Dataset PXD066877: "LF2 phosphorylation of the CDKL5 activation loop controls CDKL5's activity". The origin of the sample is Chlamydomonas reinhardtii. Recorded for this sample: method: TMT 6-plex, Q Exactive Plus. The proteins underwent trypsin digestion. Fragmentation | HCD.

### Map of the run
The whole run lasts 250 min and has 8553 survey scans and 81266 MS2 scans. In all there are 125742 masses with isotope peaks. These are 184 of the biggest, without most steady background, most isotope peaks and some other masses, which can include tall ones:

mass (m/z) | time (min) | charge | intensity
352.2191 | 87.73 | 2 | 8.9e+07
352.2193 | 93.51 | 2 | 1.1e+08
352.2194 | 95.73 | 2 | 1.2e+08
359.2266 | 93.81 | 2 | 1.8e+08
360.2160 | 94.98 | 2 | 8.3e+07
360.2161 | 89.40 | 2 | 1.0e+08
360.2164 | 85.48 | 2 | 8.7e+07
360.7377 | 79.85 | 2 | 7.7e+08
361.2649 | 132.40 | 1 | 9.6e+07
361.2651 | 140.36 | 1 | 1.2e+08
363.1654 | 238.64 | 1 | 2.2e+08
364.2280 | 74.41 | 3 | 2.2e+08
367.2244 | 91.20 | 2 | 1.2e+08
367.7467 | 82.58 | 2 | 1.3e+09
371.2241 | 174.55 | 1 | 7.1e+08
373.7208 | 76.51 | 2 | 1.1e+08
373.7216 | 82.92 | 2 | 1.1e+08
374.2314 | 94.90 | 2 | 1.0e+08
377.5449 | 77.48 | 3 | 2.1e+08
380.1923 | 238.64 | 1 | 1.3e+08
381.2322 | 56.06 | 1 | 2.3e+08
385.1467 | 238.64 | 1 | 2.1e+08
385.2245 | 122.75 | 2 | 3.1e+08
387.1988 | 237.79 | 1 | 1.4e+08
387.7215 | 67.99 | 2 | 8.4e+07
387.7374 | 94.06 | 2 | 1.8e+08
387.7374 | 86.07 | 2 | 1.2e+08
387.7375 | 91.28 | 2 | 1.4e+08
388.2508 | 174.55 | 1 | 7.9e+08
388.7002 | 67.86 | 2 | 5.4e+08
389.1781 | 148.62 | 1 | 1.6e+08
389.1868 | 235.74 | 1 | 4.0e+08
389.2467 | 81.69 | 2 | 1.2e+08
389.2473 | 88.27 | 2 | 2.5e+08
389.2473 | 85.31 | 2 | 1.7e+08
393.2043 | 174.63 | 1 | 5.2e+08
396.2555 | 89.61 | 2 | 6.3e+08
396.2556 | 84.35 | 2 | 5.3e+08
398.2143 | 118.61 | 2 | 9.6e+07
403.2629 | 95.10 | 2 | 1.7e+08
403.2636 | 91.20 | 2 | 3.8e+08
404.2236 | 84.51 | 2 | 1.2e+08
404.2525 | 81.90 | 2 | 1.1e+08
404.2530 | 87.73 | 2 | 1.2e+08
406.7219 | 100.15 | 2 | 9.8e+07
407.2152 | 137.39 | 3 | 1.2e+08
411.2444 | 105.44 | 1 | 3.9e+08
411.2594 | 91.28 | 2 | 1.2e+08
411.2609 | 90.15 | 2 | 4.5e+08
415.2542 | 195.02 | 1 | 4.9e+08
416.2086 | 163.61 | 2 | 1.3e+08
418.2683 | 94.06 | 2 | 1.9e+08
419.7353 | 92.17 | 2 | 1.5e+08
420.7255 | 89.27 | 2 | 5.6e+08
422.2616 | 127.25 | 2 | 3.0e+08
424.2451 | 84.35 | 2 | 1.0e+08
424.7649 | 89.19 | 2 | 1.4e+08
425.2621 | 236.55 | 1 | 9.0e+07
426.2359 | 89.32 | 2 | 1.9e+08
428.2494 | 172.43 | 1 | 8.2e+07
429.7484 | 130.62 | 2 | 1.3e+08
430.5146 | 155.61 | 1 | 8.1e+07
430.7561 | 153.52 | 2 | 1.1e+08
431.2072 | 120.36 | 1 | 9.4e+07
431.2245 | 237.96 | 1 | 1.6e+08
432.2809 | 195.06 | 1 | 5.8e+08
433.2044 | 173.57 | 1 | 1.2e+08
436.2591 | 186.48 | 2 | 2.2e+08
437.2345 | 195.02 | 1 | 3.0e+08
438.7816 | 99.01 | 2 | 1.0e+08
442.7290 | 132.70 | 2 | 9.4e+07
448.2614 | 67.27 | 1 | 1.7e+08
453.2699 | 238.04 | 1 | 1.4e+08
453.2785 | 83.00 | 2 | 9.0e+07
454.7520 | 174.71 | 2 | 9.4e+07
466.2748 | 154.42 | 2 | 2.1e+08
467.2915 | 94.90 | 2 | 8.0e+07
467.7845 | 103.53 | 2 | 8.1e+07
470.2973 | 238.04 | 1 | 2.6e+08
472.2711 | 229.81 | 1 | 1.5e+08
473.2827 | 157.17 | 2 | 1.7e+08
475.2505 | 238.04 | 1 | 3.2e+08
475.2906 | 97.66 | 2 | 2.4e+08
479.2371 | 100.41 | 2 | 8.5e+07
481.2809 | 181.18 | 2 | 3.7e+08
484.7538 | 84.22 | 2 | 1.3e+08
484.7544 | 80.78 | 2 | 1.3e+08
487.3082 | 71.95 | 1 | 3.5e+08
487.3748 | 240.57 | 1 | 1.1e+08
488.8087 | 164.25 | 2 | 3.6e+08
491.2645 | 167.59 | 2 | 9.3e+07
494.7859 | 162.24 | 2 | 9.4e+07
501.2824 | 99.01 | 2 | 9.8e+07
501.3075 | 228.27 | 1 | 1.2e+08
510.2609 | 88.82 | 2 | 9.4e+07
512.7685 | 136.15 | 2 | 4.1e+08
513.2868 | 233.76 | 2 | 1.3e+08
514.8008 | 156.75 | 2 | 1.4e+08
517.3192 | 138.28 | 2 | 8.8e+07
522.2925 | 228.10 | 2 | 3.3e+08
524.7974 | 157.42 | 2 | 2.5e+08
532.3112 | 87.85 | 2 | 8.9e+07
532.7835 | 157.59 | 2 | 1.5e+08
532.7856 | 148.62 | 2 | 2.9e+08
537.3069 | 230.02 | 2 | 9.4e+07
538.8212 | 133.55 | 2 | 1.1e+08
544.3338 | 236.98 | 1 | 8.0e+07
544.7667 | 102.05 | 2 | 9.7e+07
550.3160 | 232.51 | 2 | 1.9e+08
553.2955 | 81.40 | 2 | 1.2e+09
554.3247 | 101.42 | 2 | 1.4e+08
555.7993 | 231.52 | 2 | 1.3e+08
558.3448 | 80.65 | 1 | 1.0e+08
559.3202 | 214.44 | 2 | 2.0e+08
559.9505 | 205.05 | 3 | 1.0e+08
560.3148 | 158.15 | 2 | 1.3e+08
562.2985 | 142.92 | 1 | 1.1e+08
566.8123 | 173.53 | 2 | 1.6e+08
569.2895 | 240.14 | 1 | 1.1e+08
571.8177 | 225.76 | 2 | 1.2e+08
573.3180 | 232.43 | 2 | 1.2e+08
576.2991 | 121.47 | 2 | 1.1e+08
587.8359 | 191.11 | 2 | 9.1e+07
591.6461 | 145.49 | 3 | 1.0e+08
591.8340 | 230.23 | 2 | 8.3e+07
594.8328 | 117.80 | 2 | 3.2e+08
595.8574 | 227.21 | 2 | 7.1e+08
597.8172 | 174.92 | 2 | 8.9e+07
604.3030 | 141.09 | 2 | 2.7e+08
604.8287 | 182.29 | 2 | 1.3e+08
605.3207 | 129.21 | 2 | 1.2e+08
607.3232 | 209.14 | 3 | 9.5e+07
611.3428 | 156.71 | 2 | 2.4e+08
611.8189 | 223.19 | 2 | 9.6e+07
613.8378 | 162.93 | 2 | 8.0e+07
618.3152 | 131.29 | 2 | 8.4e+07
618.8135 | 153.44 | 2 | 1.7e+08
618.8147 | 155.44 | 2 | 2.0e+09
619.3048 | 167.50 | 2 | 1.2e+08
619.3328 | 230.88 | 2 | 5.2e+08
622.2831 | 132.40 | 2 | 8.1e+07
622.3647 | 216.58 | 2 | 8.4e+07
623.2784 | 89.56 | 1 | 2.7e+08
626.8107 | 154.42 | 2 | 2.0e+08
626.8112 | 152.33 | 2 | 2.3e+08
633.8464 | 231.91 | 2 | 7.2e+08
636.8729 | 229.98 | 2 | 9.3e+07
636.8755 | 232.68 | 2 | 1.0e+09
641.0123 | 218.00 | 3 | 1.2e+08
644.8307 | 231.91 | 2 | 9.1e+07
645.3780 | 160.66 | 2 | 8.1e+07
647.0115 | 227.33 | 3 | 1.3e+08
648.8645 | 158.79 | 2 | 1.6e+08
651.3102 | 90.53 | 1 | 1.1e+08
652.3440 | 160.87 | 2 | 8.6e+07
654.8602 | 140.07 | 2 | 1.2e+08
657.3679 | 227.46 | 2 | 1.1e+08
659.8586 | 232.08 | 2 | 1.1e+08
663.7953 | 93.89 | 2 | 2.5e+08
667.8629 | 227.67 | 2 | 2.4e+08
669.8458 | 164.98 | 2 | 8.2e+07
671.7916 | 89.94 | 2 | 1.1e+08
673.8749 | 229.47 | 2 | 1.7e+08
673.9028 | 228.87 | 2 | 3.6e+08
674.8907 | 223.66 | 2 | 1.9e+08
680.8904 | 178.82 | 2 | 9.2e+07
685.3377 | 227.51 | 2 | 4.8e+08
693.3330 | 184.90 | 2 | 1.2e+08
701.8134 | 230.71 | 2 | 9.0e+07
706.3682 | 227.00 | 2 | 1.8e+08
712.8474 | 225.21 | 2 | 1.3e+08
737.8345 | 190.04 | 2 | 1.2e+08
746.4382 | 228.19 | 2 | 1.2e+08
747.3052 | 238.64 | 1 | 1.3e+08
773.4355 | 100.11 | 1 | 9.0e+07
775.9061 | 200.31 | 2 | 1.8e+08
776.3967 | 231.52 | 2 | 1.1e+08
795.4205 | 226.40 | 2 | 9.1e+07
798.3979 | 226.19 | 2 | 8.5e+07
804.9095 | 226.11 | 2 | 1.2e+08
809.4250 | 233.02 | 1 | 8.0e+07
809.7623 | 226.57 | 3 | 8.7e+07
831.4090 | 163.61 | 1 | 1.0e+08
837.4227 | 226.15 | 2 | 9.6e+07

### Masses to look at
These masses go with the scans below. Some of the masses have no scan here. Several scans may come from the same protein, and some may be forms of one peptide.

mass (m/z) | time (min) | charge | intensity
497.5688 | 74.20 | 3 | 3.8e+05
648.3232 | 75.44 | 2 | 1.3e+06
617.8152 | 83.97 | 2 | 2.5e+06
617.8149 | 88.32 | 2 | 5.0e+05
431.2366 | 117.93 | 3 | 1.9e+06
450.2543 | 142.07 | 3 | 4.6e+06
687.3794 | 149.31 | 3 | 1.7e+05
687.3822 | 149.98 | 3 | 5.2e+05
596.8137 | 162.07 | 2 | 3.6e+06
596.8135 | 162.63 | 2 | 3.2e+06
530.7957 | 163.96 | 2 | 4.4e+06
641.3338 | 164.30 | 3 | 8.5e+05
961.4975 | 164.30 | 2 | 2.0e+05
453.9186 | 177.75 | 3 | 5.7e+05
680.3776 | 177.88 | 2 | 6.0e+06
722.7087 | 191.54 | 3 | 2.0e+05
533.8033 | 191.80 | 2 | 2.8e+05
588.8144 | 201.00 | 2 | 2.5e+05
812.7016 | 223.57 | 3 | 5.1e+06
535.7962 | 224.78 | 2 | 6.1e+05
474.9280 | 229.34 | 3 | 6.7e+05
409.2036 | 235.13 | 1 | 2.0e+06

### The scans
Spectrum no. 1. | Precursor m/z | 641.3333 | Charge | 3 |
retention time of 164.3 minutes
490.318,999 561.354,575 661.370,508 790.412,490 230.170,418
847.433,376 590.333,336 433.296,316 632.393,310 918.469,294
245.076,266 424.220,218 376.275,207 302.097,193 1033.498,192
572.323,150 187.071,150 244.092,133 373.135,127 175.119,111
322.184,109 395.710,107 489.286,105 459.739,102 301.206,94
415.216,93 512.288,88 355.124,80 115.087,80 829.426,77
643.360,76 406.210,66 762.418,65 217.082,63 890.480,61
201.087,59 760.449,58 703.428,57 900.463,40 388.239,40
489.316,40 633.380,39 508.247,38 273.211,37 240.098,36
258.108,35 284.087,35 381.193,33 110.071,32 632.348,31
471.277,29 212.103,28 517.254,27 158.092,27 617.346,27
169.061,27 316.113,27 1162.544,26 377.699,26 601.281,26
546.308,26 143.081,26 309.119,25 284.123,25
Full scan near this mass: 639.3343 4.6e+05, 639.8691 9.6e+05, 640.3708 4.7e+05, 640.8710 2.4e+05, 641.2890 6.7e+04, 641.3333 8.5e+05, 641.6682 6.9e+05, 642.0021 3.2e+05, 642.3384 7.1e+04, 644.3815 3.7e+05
Potential peptides:
#1 [+229.1629]-ASTTAEGADEGAAAGGK[+229.1629]	0.99
Source protein: Flagellar associated protein (CHLRE_03g144887v5, A0A2K3DV63)
Assignments: {"115.087": "int. AA-28", "143.081": "int. AA", "169.061": "int. EG-18", "187.071": "int. EG", "201.087": "int. AE", "217.082": "int. DE-28", "230.170": "cleaved tag", "240.098": "int. AEG-18", "244.092": "int. GAD", "245.076": "int. DE", "258.108": "int. AEG", "273.211": "a(1)", "284.087": "int. DEG-18", "301.206": "b(1)", "302.097": "int. DEG", "316.113": "int. ADE", "373.135": "int. EGAD", "376.275": "y(1)", "388.239": "b(2)", "433.296": "y(2)", "471.277": "b(3)-18", "489.286": "b(3)", "490.318": "y(3)", "561.354": "y(4)", "572.323": "b(4)-18", "590.333": "b(4)", "632.393": "y(5)", "633.380": "a(5)", "643.360": "b(5)-18", "661.370": "b(5)", "703.428": "y(6)", "760.449": "y(7)", "762.418": "a(6)", "790.412": "b(6)", "829.426": "b(7)-18", "847.433": "b(7)", "890.480": "a(8)", "900.463": "b(8)-18", "918.469": "b(8)", "1033.498": "b(9)", "1162.544": "b(10)"}

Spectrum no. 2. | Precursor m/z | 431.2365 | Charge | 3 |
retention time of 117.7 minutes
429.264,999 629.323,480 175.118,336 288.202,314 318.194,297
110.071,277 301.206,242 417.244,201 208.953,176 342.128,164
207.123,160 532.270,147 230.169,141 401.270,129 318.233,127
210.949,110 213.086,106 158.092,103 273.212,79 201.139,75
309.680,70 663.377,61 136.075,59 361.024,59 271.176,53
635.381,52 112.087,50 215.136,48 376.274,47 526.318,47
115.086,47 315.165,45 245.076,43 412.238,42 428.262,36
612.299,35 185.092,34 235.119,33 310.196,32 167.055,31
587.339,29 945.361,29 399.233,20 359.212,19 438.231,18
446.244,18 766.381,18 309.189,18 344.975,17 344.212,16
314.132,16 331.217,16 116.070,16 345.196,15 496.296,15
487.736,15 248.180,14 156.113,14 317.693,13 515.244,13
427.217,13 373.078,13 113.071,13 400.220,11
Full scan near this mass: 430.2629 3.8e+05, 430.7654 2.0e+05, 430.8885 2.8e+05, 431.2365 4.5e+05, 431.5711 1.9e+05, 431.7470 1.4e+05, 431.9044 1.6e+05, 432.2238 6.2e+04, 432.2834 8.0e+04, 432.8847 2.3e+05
Potential peptides:
#1 [+229.1629]-AQPHPDEIR	0.99
Source protein: Uncharacterized protein (CHLRE_02g147750v5, A0A2K3E3S5)
Assignments: {"110.071": "imm. H", "112.087": "imm. R-17", "158.092": "y(1)-17", "175.118": "y(1)", "185.092": "int. PD-28", "207.123": "int. PH-28", "213.086": "int. PD", "230.169": "cleaved tag", "235.119": "int. PH", "245.076": "int. DE", "271.176": "y(2)-17", "273.212": "a(1)", "288.202": "y(2)", "301.206": "b(1)", "315.165": "y(5)(2+)", "342.128": "int. PDE", "399.233": "y(3)-18", "400.220": "y(3)-17", "401.270": "a(2)", "412.238": "b(2)-17", "417.244": "y(3)", "429.264": "b(2)", "438.231": "b(6)(2+)", "487.736": "y(8)-17(2+)", "515.244": "y(4)-17", "526.318": "b(3)", "532.270": "y(4)", "612.299": "y(5)-17", "629.323": "y(5)", "635.381": "a(4)", "663.377": "b(4)", "766.381": "y(6)"}

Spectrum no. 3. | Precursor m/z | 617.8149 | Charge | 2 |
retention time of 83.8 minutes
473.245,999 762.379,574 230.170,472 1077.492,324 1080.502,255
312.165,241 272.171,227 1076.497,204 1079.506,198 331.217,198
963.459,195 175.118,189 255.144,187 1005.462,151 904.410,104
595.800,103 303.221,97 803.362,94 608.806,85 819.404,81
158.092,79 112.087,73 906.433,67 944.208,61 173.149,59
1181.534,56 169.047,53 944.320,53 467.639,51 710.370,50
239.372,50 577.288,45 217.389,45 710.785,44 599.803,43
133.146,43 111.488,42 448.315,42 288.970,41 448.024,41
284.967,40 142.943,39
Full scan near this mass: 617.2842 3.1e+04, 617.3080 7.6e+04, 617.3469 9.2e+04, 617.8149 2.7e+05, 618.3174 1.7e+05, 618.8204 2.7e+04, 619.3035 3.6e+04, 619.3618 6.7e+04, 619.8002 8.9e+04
Potential peptides:
#1 [+229.1629]-TTGTGDGSGPR	0.99
Source protein: Flagellar associated protein (CHLRE_03g144887v5, A0A2K3DV63)
Assignments: {"112.087": "imm. R-17", "158.092": "y(1)-17", "175.118": "y(1)", "230.170": "cleaved tag", "255.144": "y(2)-17", "272.171": "y(2)", "303.221": "a(1)", "312.165": "y(3)-17", "331.217": "b(1)", "473.245": "y(5)", "608.806": "p-18(2+)", "762.379": "b(6)", "803.362": "y(9)", "819.404": "b(7)", "904.410": "y(10)", "906.433": "b(8)", "963.459": "b(9)"}

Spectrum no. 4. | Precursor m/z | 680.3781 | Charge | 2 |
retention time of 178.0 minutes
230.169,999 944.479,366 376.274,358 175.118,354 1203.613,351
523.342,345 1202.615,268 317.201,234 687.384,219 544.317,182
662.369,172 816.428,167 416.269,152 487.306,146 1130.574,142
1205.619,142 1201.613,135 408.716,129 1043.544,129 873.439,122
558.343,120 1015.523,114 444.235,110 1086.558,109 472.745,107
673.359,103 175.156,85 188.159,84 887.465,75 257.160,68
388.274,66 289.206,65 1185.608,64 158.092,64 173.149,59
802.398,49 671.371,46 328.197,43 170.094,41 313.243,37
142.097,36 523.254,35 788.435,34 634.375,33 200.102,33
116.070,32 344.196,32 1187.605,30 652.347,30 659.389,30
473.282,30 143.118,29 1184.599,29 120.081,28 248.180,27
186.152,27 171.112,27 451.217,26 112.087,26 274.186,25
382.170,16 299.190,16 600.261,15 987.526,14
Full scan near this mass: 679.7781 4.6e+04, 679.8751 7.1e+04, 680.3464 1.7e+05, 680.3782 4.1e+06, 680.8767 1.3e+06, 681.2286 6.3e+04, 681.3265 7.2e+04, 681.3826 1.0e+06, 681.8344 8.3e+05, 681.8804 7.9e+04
Potential peptides:
#1 [+229.1629]-SVAAEEAGAAVR	0.99
Source protein: Uncharacterized protein (CHLRE_02g147750v5, A0A2K3E3S5)
Assignments: {"112.087": "imm. R-17", "143.118": "int. VA-28", "158.092": "y(1)-17", "171.112": "int. VA", "175.118": "y(1)", "200.102": "int. AGA", "230.169": "cleaved tag", "257.160": "y(2)-17", "274.186": "y(2)", "289.206": "a(1)", "317.201": "b(1)", "328.197": "y(3)-17", "388.274": "a(2)", "416.269": "b(2)", "472.745": "y(10)(2+)", "473.282": "y(5)", "487.306": "b(3)", "544.317": "y(6)", "558.343": "b(4)", "659.389": "a(5)", "671.371": "p-18(2+)", "673.359": "y(7)", "687.384": "b(5)", "788.435": "a(6)", "802.398": "y(8)", "816.428": "b(6)", "873.439": "y(9)", "887.465": "b(7)", "944.479": "b(8)", "987.526": "a(9)", "1015.523": "b(9)", "1043.544": "y(11)", "1086.558": "b(10)"}

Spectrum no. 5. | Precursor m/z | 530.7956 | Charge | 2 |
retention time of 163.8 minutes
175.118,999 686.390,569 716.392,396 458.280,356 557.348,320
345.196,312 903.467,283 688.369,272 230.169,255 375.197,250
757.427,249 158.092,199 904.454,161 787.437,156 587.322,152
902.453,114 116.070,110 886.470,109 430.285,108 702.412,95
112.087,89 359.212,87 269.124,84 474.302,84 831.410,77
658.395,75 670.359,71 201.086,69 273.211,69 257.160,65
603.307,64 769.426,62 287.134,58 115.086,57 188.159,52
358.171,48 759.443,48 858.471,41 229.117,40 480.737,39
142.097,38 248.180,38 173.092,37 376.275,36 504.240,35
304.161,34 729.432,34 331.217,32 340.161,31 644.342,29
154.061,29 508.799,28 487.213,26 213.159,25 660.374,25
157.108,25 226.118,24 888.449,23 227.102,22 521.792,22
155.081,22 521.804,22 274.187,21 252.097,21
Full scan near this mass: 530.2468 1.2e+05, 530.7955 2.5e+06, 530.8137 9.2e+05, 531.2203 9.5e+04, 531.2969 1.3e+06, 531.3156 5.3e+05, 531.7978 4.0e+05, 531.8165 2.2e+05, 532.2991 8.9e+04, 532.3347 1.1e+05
Potential peptides:
#1 [+229.1629]-DLVEAER	0.99
Source protein: Dynein regulatory complex protein 11 (DRC11, A8IHT2)
Assignments: {"112.087": "imm. R-17", "157.108": "y(1)-18", "158.092": "y(1)-17", "173.092": "int. EA-28", "175.118": "y(1)", "201.086": "int. EA", "213.159": "int. LV", "229.117": "int. VE", "230.169": "cleaved tag", "287.134": "y(2)-17", "304.161": "y(2)", "345.196": "b(1)", "358.171": "y(3)-17", "375.197": "y(3)", "430.285": "a(2)", "458.280": "b(2)", "487.213": "y(4)-17", "504.240": "y(4)", "521.792": "p-18(2+)", "557.348": "b(3)", "603.307": "y(5)", "658.395": "a(4)", "686.390": "b(4)", "716.392": "y(6)", "729.432": "a(5)", "757.427": "b(5)", "858.471": "a(6)", "886.470": "b(6)"}
Likely also present: [+229.1629]-EVETVVR/2 at m/z 530.81, with y(2) 274.187, y(4) 474.302, b(3) 587.322, b(4) 688.369, y(6) 702.412, b(5) 787.437

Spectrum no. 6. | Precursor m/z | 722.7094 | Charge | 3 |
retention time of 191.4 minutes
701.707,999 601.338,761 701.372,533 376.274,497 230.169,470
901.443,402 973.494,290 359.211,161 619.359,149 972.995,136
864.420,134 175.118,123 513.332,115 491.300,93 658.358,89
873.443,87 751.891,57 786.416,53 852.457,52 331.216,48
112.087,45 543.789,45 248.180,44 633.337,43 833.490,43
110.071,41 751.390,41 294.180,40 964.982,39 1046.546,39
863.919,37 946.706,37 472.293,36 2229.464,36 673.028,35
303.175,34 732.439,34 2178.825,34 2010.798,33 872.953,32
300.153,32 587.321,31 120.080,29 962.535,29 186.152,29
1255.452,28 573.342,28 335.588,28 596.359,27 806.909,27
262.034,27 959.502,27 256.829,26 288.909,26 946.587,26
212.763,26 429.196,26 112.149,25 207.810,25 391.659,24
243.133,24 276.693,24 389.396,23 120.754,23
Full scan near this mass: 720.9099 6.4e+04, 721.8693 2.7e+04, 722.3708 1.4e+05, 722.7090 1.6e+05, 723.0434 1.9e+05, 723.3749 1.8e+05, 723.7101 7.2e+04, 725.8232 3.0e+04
Potential peptides:
#1 [+229.1629]-ELEGQDM[+15.9949]RETIQDK[+229.1629]	0.99
Source protein: Dynein regulatory complex protein 11 (DRC11, A8IHT2)
Assignments: {"112.087": "imm. R-17", "230.169": "cleaved tag", "300.153": "int. LEG", "331.216": "a(1)", "359.211": "b(1)", "376.274": "y(1)", "472.293": "b(2)", "491.300": "y(2)", "573.342": "a(3)", "601.338": "b(3)", "619.359": "y(3)", "633.337": "y(8)(2+)", "658.358": "b(4)", "701.372": "p-64(3+)", "701.707": "p-64(3+) M+1", "732.439": "y(4)", "786.416": "b(5)", "833.490": "y(5)", "873.443": "a(6)", "901.443": "b(6)", "962.535": "y(6)"}

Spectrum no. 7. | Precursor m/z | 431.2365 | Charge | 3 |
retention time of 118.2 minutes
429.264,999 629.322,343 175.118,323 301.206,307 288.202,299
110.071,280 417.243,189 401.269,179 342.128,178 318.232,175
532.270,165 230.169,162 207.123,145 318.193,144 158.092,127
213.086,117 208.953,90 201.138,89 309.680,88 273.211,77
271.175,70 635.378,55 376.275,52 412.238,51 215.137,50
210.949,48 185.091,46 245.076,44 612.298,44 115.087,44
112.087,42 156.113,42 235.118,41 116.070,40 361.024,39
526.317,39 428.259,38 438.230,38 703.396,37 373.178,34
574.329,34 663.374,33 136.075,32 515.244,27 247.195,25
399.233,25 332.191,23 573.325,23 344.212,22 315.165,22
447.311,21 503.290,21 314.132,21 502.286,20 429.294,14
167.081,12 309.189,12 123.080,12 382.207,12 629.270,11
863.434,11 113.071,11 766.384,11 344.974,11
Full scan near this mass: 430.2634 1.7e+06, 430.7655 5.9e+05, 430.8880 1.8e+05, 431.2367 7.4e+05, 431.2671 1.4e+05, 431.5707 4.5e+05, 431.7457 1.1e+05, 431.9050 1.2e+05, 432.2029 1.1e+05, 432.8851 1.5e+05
Same precursor as scan 2. Shared peaks include scan 2's b(6)(2+), y(1), y(2), y(3), y(4), y(5), y(5)(2+) and y(6).
Potential peptides:
#1 [+229.1629]-AQPHPDEIR	0.99
Source protein: Uncharacterized protein (CHLRE_02g147750v5, A0A2K3E3S5)
Assignments: {"110.071": "imm. H", "112.087": "imm. R-17", "158.092": "y(1)-17", "175.118": "y(1)", "185.091": "int. PD-28", "207.123": "int. PH-28", "213.086": "int. PD", "230.169": "cleaved tag", "235.118": "int. PH", "245.076": "int. DE", "271.175": "y(2)-17", "273.211": "a(1)", "288.202": "y(2)", "301.206": "b(1)", "315.165": "y(5)(2+)", "332.191": "b(4)(2+)", "342.128": "int. PDE", "399.233": "y(3)-18", "401.269": "a(2)", "412.238": "b(2)-17", "417.243": "y(3)", "429.264": "b(2)", "438.230": "b(6)(2+)", "515.244": "y(4)-17", "526.317": "b(3)", "532.270": "y(4)", "612.298": "y(5)-17", "629.322": "y(5)", "635.378": "a(4)", "663.374": "b(4)", "766.384": "y(6)", "863.434": "y(7)"}

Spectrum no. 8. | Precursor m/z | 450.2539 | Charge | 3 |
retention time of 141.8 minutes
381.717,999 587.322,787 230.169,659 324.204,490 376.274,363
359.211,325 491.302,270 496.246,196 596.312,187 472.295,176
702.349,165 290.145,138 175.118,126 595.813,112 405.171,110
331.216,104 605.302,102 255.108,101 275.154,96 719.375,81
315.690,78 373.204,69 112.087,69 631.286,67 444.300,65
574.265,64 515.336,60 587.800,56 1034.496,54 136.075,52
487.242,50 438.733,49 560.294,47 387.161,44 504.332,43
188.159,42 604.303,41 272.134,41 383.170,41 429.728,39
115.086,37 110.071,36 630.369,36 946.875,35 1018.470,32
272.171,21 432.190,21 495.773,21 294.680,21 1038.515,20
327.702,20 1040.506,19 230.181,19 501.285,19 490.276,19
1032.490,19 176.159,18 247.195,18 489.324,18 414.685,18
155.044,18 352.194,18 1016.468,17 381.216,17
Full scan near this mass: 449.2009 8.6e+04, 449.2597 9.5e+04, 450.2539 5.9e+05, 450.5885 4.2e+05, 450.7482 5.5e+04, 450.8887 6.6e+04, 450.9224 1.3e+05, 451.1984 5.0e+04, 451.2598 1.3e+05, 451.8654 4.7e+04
Potential peptides:
#1 [+229.1629]-ELDDRDK[+229.1629]	0.98
Source protein: Dynein regulatory complex protein 11 (DRC11, A8IHT2)
Assignments: {"112.087": "imm. R-17", "230.169": "cleaved tag", "272.134": "int. DR", "315.690": "y(3)-17(2+)", "324.204": "y(3)(2+)", "331.216": "a(1)", "359.211": "b(1)", "373.204": "y(4)-17(2+)", "376.274": "y(1)", "381.717": "y(4)(2+)", "387.161": "int. DDR", "429.728": "b(5)(2+)", "444.300": "a(2)", "472.295": "b(2)", "487.242": "b(6)(2+)", "491.302": "y(2)", "495.773": "y(6)(2+)", "587.322": "b(3)", "630.369": "y(3)-17", "702.349": "b(4)"}

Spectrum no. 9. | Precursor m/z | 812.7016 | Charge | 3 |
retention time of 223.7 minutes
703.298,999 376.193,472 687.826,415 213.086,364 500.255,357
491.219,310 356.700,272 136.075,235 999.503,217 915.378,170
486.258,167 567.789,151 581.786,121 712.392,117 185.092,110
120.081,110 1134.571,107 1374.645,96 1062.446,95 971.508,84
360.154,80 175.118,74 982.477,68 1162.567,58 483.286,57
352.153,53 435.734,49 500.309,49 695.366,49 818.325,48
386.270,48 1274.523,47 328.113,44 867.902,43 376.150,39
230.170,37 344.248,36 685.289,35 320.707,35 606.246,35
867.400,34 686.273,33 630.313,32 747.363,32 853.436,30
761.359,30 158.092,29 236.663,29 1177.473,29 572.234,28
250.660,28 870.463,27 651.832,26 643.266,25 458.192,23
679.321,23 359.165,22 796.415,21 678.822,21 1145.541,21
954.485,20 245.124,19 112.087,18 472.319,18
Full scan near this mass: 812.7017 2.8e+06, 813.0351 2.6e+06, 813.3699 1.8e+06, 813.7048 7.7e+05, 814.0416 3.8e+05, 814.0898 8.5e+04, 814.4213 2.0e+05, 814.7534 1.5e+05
Potential peptides:
#1 [+229.1629]-RNPDTGEYPDFPDPDDGGSR	0.99
Source protein: Dynein regulatory complex protein 11 (DRC11, A8IHT2)
Assignments: {"112.087": "imm. R-17", "120.081": "imm. F", "136.075": "imm. Y", "158.092": "y(1)-17", "175.118": "y(1)", "185.092": "int. PD-28", "213.086": "int. PD", "230.170": "cleaved tag", "245.124": "y(2)-17", "250.660": "b(2)(2+)", "328.113": "int. DPD", "352.153": "y(7)(2+)", "356.700": "b(4)(2+)", "359.165": "y(4)-17", "360.154": "int. PDF", "376.150": "int. YPD", "376.193": "y(4)", "386.270": "b(1)", "435.734": "b(6)(2+)", "458.192": "y(9)(2+)", "472.319": "a(2)", "483.286": "b(2)-17", "491.219": "y(5)", "500.255": "b(7)(2+)", "500.309": "b(2)", "572.234": "int. PDFPD", "581.786": "b(8)(2+)", "606.246": "y(6)", "630.313": "b(9)(2+)", "678.822": "b(10)-18(2+)", "679.321": "b(10)-18(2+) M+1", "685.289": "y(7)-18", "686.273": "y(7)-17", "687.826": "b(10)(2+)", "695.366": "b(4)-17", "703.298": "y(7)", "712.392": "b(4)", "761.359": "b(11)(2+)", "796.415": "b(5)-17", "818.325": "y(8)", "853.436": "b(6)-17", "867.400": "b(13)(2+)", "867.902": "b(13)(2+) M+1", "870.463": "b(6)", "915.378": "y(9)", "971.508": "a(7)", "982.477": "b(7)-17", "999.503": "b(7)", "1062.446": "y(10)", "1134.571": "a(8)", "1145.541": "b(8)-17", "1162.567": "b(8)", "1177.473": "y(11)", "1274.523": "y(12)", "1374.645": "b(10)"}

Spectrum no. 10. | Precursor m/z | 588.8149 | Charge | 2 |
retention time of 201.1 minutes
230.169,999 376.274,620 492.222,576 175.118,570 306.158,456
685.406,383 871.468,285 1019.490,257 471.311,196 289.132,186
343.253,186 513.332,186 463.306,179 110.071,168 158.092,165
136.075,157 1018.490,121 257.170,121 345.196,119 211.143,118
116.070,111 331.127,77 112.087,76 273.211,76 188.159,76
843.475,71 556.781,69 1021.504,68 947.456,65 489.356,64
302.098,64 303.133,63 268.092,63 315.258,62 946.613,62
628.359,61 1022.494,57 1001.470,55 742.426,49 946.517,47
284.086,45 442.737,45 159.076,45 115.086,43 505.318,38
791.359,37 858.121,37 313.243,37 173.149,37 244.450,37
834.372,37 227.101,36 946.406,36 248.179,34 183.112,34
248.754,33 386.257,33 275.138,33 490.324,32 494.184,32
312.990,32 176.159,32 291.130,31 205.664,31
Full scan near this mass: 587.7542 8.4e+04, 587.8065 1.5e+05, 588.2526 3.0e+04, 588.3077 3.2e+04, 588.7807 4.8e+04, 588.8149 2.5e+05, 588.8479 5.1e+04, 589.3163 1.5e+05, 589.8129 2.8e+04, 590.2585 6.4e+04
Potential peptides:
#1 [+229.1629]-LQVDGEMR	0.98
Source protein: Dynein regulatory complex protein 11 (DRC11, A8IHT2)
Assignments: {"112.087": "imm. R-17", "158.092": "y(1)-17", "175.118": "y(1)", "230.169": "cleaved tag", "284.086": "int. DGE-18", "289.132": "y(2)-17", "302.098": "int. DGE", "306.158": "y(2)", "315.258": "a(1)", "343.253": "b(1)", "471.311": "b(2)", "492.222": "y(4)", "685.406": "b(4)", "742.426": "b(5)", "834.372": "y(7)", "843.475": "a(6)", "871.468": "b(6)"}

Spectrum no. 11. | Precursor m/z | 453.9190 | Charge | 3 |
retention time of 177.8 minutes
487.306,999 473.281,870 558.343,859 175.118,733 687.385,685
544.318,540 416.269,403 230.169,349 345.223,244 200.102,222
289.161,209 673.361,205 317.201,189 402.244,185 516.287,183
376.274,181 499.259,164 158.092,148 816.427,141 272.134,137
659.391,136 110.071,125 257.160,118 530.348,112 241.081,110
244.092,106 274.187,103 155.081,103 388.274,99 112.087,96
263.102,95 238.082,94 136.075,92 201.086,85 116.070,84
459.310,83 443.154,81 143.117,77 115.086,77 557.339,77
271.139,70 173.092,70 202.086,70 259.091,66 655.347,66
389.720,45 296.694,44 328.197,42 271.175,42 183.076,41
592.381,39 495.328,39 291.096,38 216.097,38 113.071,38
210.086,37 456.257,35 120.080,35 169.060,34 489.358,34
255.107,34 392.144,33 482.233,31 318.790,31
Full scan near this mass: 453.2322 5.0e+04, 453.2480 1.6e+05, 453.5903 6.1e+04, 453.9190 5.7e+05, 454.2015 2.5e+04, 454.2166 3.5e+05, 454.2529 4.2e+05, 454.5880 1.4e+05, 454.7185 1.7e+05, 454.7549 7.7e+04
The same neutral mass as scan 4, at another charge and at about the same time. Recurring here: scan 4's b(4), b(5), b(6), y(1), y(2), y(5), y(6) and y(7).
Potential peptides:
#1 [+229.1629]-SVAAEEAGAAVR	0.95
Source protein: Uncharacterized protein (CHLRE_02g147750v5, A0A2K3E3S5)
Assignments: {"112.087": "imm. R-17", "158.092": "y(1)-17", "173.092": "int. AE-28", "175.118": "y(1)", "183.076": "int. AE-18", "200.102": "int. AGA", "201.086": "int. AE", "230.169": "cleaved tag", "241.081": "int. EE-18", "257.160": "y(2)-17", "259.091": "int. EE", "271.139": "int. AGAA", "274.187": "y(2)", "317.201": "b(1)", "328.197": "y(3)-17", "345.223": "y(3)", "388.274": "a(2)", "416.269": "b(2)", "456.257": "y(5)-17", "459.310": "a(3)", "473.281": "y(5)", "487.306": "b(3)", "530.348": "a(4)", "544.318": "y(6)", "558.343": "b(4)", "655.347": "y(7)-18", "659.391": "a(5)", "673.361": "y(7)", "687.385": "b(5)", "816.427": "b(6)"}

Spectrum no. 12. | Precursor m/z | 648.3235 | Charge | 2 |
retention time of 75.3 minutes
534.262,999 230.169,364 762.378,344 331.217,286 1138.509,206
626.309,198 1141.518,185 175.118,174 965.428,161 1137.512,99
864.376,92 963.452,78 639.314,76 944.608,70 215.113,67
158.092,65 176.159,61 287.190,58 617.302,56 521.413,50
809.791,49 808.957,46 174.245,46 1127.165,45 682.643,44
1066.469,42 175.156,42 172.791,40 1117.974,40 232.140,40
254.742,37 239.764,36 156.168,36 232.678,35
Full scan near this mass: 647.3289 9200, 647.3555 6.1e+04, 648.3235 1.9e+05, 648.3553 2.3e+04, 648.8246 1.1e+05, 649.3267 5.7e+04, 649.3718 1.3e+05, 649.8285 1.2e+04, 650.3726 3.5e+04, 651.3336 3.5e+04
Potential peptides:
#1 [+229.1629]-TTGTGDGSGTGR	0.90
Source protein: Flagellar associated protein (CHLRE_03g144887v5, A0A2K3DV63)
Assignments: {"158.092": "y(1)-17", "175.118": "y(1)", "215.113": "y(2)-17", "230.169": "cleaved tag", "232.140": "y(2)", "331.217": "b(1)", "534.262": "y(6)", "639.314": "p-18(2+)", "762.378": "b(6)", "864.376": "y(10)", "963.452": "b(9)", "965.428": "y(11)"}

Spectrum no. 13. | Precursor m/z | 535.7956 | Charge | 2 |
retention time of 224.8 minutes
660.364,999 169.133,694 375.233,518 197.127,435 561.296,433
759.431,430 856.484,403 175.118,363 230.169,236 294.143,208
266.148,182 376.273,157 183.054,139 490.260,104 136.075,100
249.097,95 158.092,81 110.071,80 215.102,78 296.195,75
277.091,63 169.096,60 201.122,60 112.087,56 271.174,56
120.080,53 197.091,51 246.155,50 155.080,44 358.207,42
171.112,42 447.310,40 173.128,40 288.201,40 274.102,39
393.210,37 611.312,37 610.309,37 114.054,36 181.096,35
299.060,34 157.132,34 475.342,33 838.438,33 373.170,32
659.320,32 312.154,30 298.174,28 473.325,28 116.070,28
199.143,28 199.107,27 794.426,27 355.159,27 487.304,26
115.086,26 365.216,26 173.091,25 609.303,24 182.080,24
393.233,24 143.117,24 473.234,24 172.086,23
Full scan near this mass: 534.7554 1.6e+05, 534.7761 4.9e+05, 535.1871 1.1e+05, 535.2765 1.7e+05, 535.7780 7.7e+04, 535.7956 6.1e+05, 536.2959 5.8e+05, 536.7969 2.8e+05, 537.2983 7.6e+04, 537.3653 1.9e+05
Potential peptides:
#1 [+42.0106]-ATPVVADSIR	0.99
Source protein: NADH:ubiquinone oxidoreductase intermediate-associated protein 30 domain-containing protein (CHLRE_01g027850v5, A0A2K3E6K8)
Assignments: {"112.087": "imm. R-17", "114.054": "b(1)", "143.117": "int. VA-28", "158.092": "y(1)-17", "169.133": "int. PV-28", "171.112": "int. VA", "173.128": "int. SI-28", "175.118": "y(1)", "181.096": "int. TP-18", "197.091": "b(2)-18", "197.127": "int. PV", "199.107": "int. TP", "199.143": "int. VV", "201.122": "int. SI", "215.102": "b(2)", "271.174": "y(2)-17", "274.102": "int. ADS", "288.201": "y(2)", "294.143": "b(3)-18", "296.195": "int. PVV", "298.174": "int. TPV", "312.154": "b(3)", "358.207": "y(3)-17", "373.170": "int. VADS", "375.233": "y(3)", "393.210": "b(4)-18", "473.234": "y(4)-17", "490.260": "y(4)", "561.296": "y(5)", "660.364": "y(6)", "759.431": "y(7)", "856.484": "y(8)"}

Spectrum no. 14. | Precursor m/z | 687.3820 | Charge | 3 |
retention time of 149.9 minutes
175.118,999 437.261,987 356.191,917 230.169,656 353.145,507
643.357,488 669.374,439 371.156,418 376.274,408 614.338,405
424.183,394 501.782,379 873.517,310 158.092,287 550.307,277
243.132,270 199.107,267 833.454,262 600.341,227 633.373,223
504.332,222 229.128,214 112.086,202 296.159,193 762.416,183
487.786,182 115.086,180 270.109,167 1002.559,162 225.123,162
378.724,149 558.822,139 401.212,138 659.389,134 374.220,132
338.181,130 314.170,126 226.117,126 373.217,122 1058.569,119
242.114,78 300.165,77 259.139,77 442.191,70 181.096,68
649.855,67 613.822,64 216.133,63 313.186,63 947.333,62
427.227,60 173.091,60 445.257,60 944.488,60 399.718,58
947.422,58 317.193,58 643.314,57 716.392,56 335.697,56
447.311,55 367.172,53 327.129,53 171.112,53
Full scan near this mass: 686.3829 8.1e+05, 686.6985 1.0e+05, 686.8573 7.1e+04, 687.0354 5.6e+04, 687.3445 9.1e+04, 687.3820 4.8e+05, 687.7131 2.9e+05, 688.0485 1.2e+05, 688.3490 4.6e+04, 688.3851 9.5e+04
Potential peptides:
#1 [+229.1629]-K[+229.1629]GGGDEPQAEEQK[+229.1629]	0.99
Source protein: Dynein regulatory complex protein 11 (DRC11, A8IHT2)
Assignments: {"230.169": "cleaved tag", "317.193": "y(3)(2+)", "376.274": "y(1)", "437.261": "b(5)(2+)", "501.782": "b(6)(2+)", "504.332": "y(2)", "550.307": "b(7)(2+)", "614.338": "b(8)(2+)", "633.373": "y(3)", "649.855": "b(9)(2+)", "762.416": "y(4)", "833.454": "y(5)", "873.517": "b(5)", "944.488": "y(6)-17", "1002.559": "b(6)", "1058.569": "y(7)"}

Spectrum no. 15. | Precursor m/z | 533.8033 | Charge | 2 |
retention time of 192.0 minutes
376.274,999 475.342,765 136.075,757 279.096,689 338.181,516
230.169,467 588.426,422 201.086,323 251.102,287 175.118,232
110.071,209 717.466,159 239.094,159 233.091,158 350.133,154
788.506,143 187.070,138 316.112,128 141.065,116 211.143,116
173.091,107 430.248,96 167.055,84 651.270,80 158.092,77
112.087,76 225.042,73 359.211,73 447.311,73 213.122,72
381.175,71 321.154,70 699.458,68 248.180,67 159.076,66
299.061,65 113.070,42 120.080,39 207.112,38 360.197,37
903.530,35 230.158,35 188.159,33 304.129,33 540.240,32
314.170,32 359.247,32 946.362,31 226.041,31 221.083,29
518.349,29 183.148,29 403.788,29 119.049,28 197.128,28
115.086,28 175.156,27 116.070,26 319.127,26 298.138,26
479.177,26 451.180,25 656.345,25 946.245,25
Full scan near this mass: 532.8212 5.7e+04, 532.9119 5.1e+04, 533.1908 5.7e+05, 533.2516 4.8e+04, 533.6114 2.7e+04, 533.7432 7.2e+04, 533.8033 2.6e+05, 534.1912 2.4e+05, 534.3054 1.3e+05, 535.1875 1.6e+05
Potential peptides:
#1 YDAELVK[+229.1629]	0.99
Source protein: Dynein regulatory complex protein 11 (DRC11, A8IHT2)
Assignments: {"136.075": "imm. Y", "159.076": "int. DA-28", "173.091": "int. AE-28", "187.070": "int. DA", "201.086": "int. AE", "230.169": "cleaved tag", "251.102": "a(2)", "279.096": "b(2)", "314.170": "int. AEL", "316.112": "int. DAE", "350.133": "b(3)", "359.247": "y(1)-17", "376.274": "y(1)", "451.180": "a(4)", "475.342": "y(2)", "479.177": "b(4)", "588.426": "y(3)", "699.458": "y(4)-18", "717.466": "y(4)", "788.506": "y(5)", "903.530": "y(6)"}

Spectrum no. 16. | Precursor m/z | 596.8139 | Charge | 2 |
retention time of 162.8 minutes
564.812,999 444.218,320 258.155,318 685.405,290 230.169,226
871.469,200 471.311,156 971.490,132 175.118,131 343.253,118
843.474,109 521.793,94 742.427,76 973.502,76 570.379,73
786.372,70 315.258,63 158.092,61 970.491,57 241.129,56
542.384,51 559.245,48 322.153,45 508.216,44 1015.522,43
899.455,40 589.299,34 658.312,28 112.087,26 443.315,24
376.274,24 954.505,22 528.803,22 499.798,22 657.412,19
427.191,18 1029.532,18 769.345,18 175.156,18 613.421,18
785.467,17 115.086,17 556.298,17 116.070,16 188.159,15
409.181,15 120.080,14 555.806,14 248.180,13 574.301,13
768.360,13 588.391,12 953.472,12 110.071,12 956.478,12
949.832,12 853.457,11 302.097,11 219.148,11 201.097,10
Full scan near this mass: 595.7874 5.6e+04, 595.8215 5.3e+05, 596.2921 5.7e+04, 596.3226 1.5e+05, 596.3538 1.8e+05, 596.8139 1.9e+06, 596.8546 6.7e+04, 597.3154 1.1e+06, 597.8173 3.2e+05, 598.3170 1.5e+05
Against scan 10, this peptide measures about 16.00 Da heavier. Shared peaks include that scan's b(1), b(2), b(4), b(5), b(6) and y(1). Moved by the same mass: scan 10's y(2) to 322.153, y(4) to 508.216.
Potential peptides:
#1 [+229.1629]-LQVDGEM[+15.9949]R	0.99
Source protein: Dynein regulatory complex protein 11 (DRC11, A8IHT2)
Assignments: {"112.087": "imm. R-17", "158.092": "y(1)-17", "175.118": "y(1)", "230.169": "cleaved tag", "258.155": "y(2)-64", "302.097": "int. DGE", "315.258": "a(1)", "322.153": "y(2)", "343.253": "b(1)", "443.315": "a(2)", "444.218": "y(4)-64", "471.311": "b(2)", "508.216": "y(4)", "542.384": "a(3)", "559.245": "y(5)-64", "564.812": "p-64(2+)", "570.379": "b(3)", "657.412": "a(4)", "658.312": "y(6)-64", "685.405": "b(4)", "742.427": "b(5)", "786.372": "y(7)-64", "843.474": "a(6)", "853.457": "b(6)-18", "871.469": "b(6)", "954.505": "b(7)-64"}

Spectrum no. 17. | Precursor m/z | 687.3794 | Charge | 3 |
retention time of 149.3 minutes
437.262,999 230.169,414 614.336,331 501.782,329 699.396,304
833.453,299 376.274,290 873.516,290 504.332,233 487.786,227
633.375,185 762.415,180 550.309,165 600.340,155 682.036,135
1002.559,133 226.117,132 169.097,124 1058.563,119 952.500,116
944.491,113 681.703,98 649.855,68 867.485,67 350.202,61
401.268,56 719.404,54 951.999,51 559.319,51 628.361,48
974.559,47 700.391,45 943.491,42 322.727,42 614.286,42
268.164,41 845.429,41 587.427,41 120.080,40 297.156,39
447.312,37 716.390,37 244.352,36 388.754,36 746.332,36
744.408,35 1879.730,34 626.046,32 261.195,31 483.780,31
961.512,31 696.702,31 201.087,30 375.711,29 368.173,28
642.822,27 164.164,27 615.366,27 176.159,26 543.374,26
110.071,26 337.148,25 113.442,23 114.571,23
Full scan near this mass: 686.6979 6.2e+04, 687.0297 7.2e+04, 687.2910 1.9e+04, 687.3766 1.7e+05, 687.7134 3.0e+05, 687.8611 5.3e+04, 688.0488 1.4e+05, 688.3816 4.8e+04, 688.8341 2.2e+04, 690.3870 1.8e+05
The same precursor as scan 14. The peaks in common include scan 14's b(8)(2+), b(9)(2+), y(1), y(2), y(3), y(4), y(5) and y(7).
Potential peptides:
#1 [+229.1629]-K[+229.1629]GGGDEPQAEEQK[+229.1629]	0.99
Source protein: Dynein regulatory complex protein 11 (DRC11, A8IHT2)
Assignments: {"201.087": "int. AE", "226.117": "int. PQ", "230.169": "cleaved tag", "297.156": "int. PQA", "322.727": "b(2)(2+)", "376.274": "y(1)", "437.262": "b(5)(2+)", "501.782": "b(6)(2+)", "504.332": "y(2)", "550.309": "b(7)(2+)", "587.427": "b(1)", "614.336": "b(8)(2+)", "615.366": "y(3)-18", "633.375": "y(3)", "649.855": "b(9)(2+)", "681.703": "p-17(3+)", "682.036": "p-17(3+) M+1", "744.408": "y(4)-18", "762.415": "y(4)", "833.453": "y(5)", "873.516": "b(5)", "944.491": "y(6)-17", "961.512": "y(6)", "974.559": "a(6)", "1002.559": "b(6)", "1058.563": "y(7)"}

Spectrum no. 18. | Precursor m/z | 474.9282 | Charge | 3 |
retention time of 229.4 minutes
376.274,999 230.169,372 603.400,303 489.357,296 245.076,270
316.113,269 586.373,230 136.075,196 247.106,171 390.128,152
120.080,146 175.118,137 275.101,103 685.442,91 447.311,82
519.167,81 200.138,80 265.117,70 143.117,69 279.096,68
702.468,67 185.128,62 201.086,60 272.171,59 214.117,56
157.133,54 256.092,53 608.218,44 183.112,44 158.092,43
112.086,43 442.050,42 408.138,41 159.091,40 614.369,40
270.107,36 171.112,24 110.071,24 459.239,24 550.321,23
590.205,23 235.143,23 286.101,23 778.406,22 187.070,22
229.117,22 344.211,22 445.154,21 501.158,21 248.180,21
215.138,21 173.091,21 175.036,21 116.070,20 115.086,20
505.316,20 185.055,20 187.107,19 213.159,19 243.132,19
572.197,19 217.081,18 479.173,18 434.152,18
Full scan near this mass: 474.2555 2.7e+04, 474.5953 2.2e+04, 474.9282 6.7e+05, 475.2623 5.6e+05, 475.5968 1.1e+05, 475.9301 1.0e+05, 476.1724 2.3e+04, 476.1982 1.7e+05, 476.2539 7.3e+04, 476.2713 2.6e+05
Potential peptides:
#1 EYDEAIVNLK[+229.1629]	0.99
Source protein: Dynein regulatory complex protein 11 (DRC11, A8IHT2)
Assignments: {"136.075": "imm. Y", "157.133": "int. AI-28", "173.091": "int. EA-28", "185.128": "int. AI", "201.086": "int. EA", "213.159": "int. IV", "214.117": "int. VN", "217.081": "int. DE-28", "230.169": "cleaved tag", "245.076": "int. DE", "265.117": "a(2)", "275.101": "b(2)-18", "279.096": "int. YD", "316.113": "int. DEA", "376.274": "y(1)", "390.128": "b(3)-18", "408.138": "b(3)", "479.173": "int. YDEA", "489.357": "y(2)", "519.167": "b(4)-18", "586.373": "y(3)-17", "590.205": "b(5)-18", "603.400": "y(3)", "608.218": "b(5)", "685.442": "y(4)-17", "702.468": "y(4)"}

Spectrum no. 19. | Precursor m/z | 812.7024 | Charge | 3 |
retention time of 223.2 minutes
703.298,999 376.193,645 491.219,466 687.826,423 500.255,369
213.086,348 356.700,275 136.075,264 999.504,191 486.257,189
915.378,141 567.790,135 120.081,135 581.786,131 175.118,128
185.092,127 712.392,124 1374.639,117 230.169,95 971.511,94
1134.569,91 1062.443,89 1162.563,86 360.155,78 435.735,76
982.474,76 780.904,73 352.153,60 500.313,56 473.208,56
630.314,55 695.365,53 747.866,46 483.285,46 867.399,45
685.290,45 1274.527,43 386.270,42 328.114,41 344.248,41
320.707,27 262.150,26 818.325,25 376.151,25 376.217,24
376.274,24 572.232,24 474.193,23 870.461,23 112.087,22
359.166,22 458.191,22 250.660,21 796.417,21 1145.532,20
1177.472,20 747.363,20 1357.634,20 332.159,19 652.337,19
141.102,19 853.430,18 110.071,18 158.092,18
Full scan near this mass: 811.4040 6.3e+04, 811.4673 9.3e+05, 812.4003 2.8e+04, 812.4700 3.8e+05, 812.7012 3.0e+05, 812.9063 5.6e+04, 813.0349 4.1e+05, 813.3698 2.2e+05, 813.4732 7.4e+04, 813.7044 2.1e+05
The same precursor as scan 9. Recurring here: that scan's y(7), y(7)(2+), y(8), y(9), y(9)(2+), y(10), y(11) and y(12).
Potential peptides:
#1 [+229.1629]-RNPDTGEYPDFPDPDDGGSR	0.99
Source protein: Dynein regulatory complex protein 11 (DRC11, A8IHT2)
Assignments: {"112.087": "imm. R-17", "120.081": "imm. F", "136.075": "imm. Y", "158.092": "y(1)-17", "175.118": "y(1)", "185.092": "int. PD-28", "213.086": "int. PD", "230.169": "cleaved tag", "250.660": "b(2)(2+)", "262.150": "y(2)", "328.114": "int. DPD", "352.153": "y(7)(2+)", "356.700": "b(4)(2+)", "359.166": "y(4)-17", "360.155": "int. PDF", "376.151": "int. YPD", "376.193": "y(4)", "386.270": "b(1)", "435.735": "b(6)(2+)", "458.191": "y(9)(2+)", "473.208": "y(5)-18", "474.193": "y(5)-17", "483.285": "b(2)-17", "491.219": "y(5)", "500.255": "b(7)(2+)", "500.313": "b(2)", "572.232": "int. PDFPD", "581.786": "b(8)(2+)", "630.314": "b(9)(2+)", "685.290": "y(7)-18", "687.826": "b(10)(2+)", "695.365": "b(4)-17", "703.298": "y(7)", "712.392": "b(4)", "796.417": "b(5)-17", "818.325": "y(8)", "853.430": "b(6)-17", "867.399": "b(13)(2+)", "870.461": "b(6)", "915.378": "y(9)", "971.511": "a(7)", "982.474": "b(7)-17", "999.504": "b(7)", "1062.443": "y(10)", "1134.569": "a(8)", "1145.532": "b(8)-17", "1162.563": "b(8)", "1177.472": "y(11)", "1274.527": "y(12)", "1374.639": "b(10)"}

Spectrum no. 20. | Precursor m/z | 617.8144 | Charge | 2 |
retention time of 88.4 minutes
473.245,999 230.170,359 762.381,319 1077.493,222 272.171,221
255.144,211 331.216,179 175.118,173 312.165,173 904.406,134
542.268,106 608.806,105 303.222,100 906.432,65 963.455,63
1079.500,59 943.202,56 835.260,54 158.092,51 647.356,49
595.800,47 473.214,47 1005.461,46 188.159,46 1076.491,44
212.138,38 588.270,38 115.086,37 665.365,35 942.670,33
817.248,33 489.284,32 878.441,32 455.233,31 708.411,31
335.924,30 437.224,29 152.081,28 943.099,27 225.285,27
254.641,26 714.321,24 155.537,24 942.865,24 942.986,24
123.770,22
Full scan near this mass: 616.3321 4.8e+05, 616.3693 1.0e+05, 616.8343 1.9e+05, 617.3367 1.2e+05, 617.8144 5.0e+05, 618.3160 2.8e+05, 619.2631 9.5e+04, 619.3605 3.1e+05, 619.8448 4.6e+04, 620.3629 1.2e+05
The same precursor as scan 3, but 5 min later. The peaks in common include scan 3's b(1), b(6), b(8), b(9), y(1), y(2), y(5) and y(10).
Potential peptides:
#1 [+229.1629]-TTGTGDGSGPR	0.99
Source protein: Flagellar associated protein (CHLRE_03g144887v5, A0A2K3DV63)
Assignments: {"158.092": "y(1)-17", "175.118": "y(1)", "230.170": "cleaved tag", "255.144": "y(2)-17", "272.171": "y(2)", "303.222": "a(1)", "312.165": "y(3)-17", "331.216": "b(1)", "455.233": "y(5)-18", "473.245": "y(5)", "489.284": "b(3)", "588.270": "y(6)", "608.806": "p-18(2+)", "647.356": "b(5)", "762.381": "b(6)", "878.441": "a(8)", "904.406": "y(10)", "906.432": "b(8)", "963.455": "b(9)"}

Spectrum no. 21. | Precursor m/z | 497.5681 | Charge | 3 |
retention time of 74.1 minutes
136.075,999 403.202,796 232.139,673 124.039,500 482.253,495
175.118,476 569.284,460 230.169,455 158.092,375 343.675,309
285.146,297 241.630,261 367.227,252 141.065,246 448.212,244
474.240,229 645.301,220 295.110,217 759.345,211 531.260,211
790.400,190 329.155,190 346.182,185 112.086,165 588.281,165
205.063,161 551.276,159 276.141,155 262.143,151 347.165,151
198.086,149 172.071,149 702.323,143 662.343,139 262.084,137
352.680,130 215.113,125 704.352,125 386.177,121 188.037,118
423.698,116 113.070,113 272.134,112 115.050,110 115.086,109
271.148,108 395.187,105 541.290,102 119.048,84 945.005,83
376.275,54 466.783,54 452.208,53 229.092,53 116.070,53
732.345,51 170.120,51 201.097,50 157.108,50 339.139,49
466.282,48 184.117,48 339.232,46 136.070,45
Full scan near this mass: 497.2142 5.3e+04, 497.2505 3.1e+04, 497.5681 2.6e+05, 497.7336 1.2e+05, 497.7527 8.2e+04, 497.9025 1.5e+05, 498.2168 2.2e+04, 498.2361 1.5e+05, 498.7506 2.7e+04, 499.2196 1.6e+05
Potential peptides:
#1 [+229.1629]-HDSYGGGGGAGGGGR	0.99
Source protein: Flagellar associated protein (CHLRE_03g144887v5, A0A2K3DV63)
Assignments: {"112.086": "imm. R-17", "115.050": "int. GG", "136.075": "imm. Y", "157.108": "y(1)-18", "158.092": "y(1)-17", "172.071": "int. GGG", "175.118": "y(1)", "184.117": "b(1)(2+)", "215.113": "y(2)-17", "229.092": "int. GGGG", "230.169": "cleaved tag", "232.139": "y(2)", "241.630": "b(2)(2+)", "271.148": "y(3)-18", "272.134": "y(3)-17", "276.141": "b(3)-18(2+)", "285.146": "b(3)(2+)", "329.155": "y(4)-17", "339.232": "a(1)", "346.182": "y(4)", "367.227": "b(1)", "386.177": "y(5)-17", "395.187": "b(5)(2+)", "403.202": "y(5)", "423.698": "b(6)(2+)", "452.208": "b(7)(2+)", "474.240": "y(6)", "482.253": "b(2)", "531.260": "y(7)", "541.290": "a(3)", "551.276": "b(3)-18", "569.284": "b(3)", "588.281": "y(8)", "645.301": "y(9)", "702.323": "y(10)", "704.352": "a(4)", "732.345": "b(4)", "759.345": "y(11)"}

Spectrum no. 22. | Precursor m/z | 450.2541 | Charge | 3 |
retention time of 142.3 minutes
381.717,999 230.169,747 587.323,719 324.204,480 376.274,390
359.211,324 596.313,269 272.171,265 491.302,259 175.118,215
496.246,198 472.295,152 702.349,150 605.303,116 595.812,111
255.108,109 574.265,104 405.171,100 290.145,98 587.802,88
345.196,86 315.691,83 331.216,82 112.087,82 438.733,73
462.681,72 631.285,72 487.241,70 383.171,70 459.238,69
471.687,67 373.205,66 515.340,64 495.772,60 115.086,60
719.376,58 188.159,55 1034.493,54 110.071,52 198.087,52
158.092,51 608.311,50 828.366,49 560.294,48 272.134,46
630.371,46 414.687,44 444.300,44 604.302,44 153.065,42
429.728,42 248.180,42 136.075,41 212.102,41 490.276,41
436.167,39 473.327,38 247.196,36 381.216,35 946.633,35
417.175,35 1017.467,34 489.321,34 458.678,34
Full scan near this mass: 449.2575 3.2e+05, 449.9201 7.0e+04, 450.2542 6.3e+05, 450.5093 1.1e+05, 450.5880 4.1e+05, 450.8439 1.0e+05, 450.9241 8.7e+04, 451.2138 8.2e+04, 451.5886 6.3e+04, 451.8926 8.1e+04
Same precursor as scan 8. Shared peaks include scan 8's b(4), b(5)(2+), b(6)(2+), y(1), y(2), y(3)(2+), y(4)(2+) and y(6)(2+).
Potential peptides:
#1 [+229.1629]-ELDDRDK[+229.1629]	0.99
Source protein: Dynein regulatory complex protein 11 (DRC11, A8IHT2)
Assignments: {"112.087": "imm. R-17", "230.169": "cleaved tag", "272.134": "int. DR", "315.691": "y(3)-17(2+)", "324.204": "y(3)(2+)", "331.216": "a(1)", "359.211": "b(1)", "373.205": "y(4)-17(2+)", "376.274": "y(1)", "381.717": "y(4)(2+)", "429.728": "b(5)(2+)", "444.300": "a(2)", "472.295": "b(2)", "487.241": "b(6)(2+)", "491.302": "y(2)", "495.772": "y(6)(2+)", "587.323": "b(3)", "630.371": "y(3)-17", "702.349": "b(4)"}

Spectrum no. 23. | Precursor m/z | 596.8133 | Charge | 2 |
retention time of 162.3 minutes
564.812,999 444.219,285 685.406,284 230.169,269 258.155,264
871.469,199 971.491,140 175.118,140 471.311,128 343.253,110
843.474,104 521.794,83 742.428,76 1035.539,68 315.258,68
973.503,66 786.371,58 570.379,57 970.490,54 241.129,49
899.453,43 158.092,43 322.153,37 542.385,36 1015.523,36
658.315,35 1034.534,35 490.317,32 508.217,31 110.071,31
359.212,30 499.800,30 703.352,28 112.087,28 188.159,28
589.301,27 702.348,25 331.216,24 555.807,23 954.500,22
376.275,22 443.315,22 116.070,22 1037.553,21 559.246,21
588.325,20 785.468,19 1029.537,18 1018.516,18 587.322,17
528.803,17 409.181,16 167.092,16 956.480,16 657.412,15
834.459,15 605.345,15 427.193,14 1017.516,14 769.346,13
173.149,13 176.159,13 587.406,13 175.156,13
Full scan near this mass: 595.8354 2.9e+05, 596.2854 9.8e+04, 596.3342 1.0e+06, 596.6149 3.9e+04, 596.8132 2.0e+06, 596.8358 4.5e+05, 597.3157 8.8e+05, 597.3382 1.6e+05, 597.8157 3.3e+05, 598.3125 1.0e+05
Same precursor as scan 16. The peaks in common include scan 16's b(2), b(3), b(4), b(5), b(6), y(1), y(2) and y(4).
Potential peptides:
#1 [+229.1629]-LQVDGEM[+15.9949]R	0.99
Source protein: Dynein regulatory complex protein 11 (DRC11, A8IHT2)
Assignments: {"112.087": "imm. R-17", "158.092": "y(1)-17", "175.118": "y(1)", "230.169": "cleaved tag", "258.155": "y(2)-64", "315.258": "a(1)", "322.153": "y(2)", "343.253": "b(1)", "443.315": "a(2)", "444.219": "y(4)-64", "471.311": "b(2)", "508.217": "y(4)", "542.385": "a(3)", "559.246": "y(5)-64", "564.812": "p-64(2+)", "570.379": "b(3)", "657.412": "a(4)", "658.315": "y(6)-64", "685.406": "b(4)", "742.428": "b(5)", "786.371": "y(7)-64", "843.474": "a(6)", "871.469": "b(6)"}

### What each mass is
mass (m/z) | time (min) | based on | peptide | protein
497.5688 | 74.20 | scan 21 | [+229.1629]-HDSYGGGGGAGGGGR | Flagellar associated protein (A0A2K3DV63)
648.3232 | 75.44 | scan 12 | [+229.1629]-TTGTGDGSGTGR | Flagellar associated protein (A0A2K3DV63)
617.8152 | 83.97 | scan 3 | [+229.1629]-TTGTGDGSGPR | Flagellar associated protein (A0A2K3DV63)
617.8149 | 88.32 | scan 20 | [+229.1629]-TTGTGDGSGPR | Flagellar associated protein (A0A2K3DV63)
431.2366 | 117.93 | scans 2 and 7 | [+229.1629]-AQPHPDEIR | Uncharacterized protein (A0A2K3E3S5)
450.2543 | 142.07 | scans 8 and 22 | [+229.1629]-ELDDRDK[+229.1629] | DRC11
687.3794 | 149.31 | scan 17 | [+229.1629]-K[+229.1629]GGGDEPQAEEQK[+229.1629] | DRC11
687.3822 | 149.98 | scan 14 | [+229.1629]-K[+229.1629]GGGDEPQAEEQK[+229.1629] | DRC11
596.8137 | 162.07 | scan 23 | [+229.1629]-LQVDGEM[+15.9949]R | DRC11
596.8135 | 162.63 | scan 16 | [+229.1629]-LQVDGEM[+15.9949]R | DRC11
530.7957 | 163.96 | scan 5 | [+229.1629]-DLVEAER | DRC11
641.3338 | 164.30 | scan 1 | [+229.1629]-ASTTAEGADEGAAAGGK[+229.1629] | Flagellar associated protein (A0A2K3DV63)
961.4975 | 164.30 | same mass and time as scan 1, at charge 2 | [+229.1629]-ASTTAEGADEGAAAGGK[+229.1629] | Flagellar associated protein (A0A2K3DV63)
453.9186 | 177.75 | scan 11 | [+229.1629]-SVAAEEAGAAVR | Uncharacterized protein (A0A2K3E3S5)
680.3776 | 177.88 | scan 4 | [+229.1629]-SVAAEEAGAAVR | Uncharacterized protein (A0A2K3E3S5)
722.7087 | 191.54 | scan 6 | [+229.1629]-ELEGQDM[+15.9949]RETIQDK[+229.1629] | DRC11
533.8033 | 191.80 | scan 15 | YDAELVK[+229.1629] | DRC11
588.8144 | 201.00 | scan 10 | [+229.1629]-LQVDGEMR | DRC11
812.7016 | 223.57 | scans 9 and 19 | [+229.1629]-RNPDTGEYPDFPDPDDGGSR | DRC11
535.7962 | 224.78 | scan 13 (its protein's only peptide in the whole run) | [+42.0106]-ATPVVADSIR | NADH:ubiquinone oxidoreductase intermediate-associated protein 30 domain-containing protein (A0A2K3E6K8) (rests on one peptide)
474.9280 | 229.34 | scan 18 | EYDEAIVNLK[+229.1629] | DRC11
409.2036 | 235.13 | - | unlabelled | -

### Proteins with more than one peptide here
- Scans 1, 3, 12, 20 and 21: 4 peptides of Flagellar associated protein (CHLRE_03g144887v5, A0A2K3DV63). These scans cover residues 2474-2488, 2497-2513, 2723-2733 and 2735-2746 of its 2974 residues.
- Scans 2, 4, 7 and 11: 2 peptides of Uncharacterized protein (CHLRE_02g147750v5, A0A2K3E3S5). These scans cover residues 518-526 and 609-620 of its 1130 residues.
- Scans 5, 6, 8, 9, 10, 14, 15, 16, 17, 18, 19, 22 and 23: 8 peptides of Dynein regulatory complex protein 11 (DRC11, A8IHT2). These scans cover residues 120-126, 264-273, 278-291, 300-319, 364-376, 409-415, 428-435 and 443-449 of its 555 residues.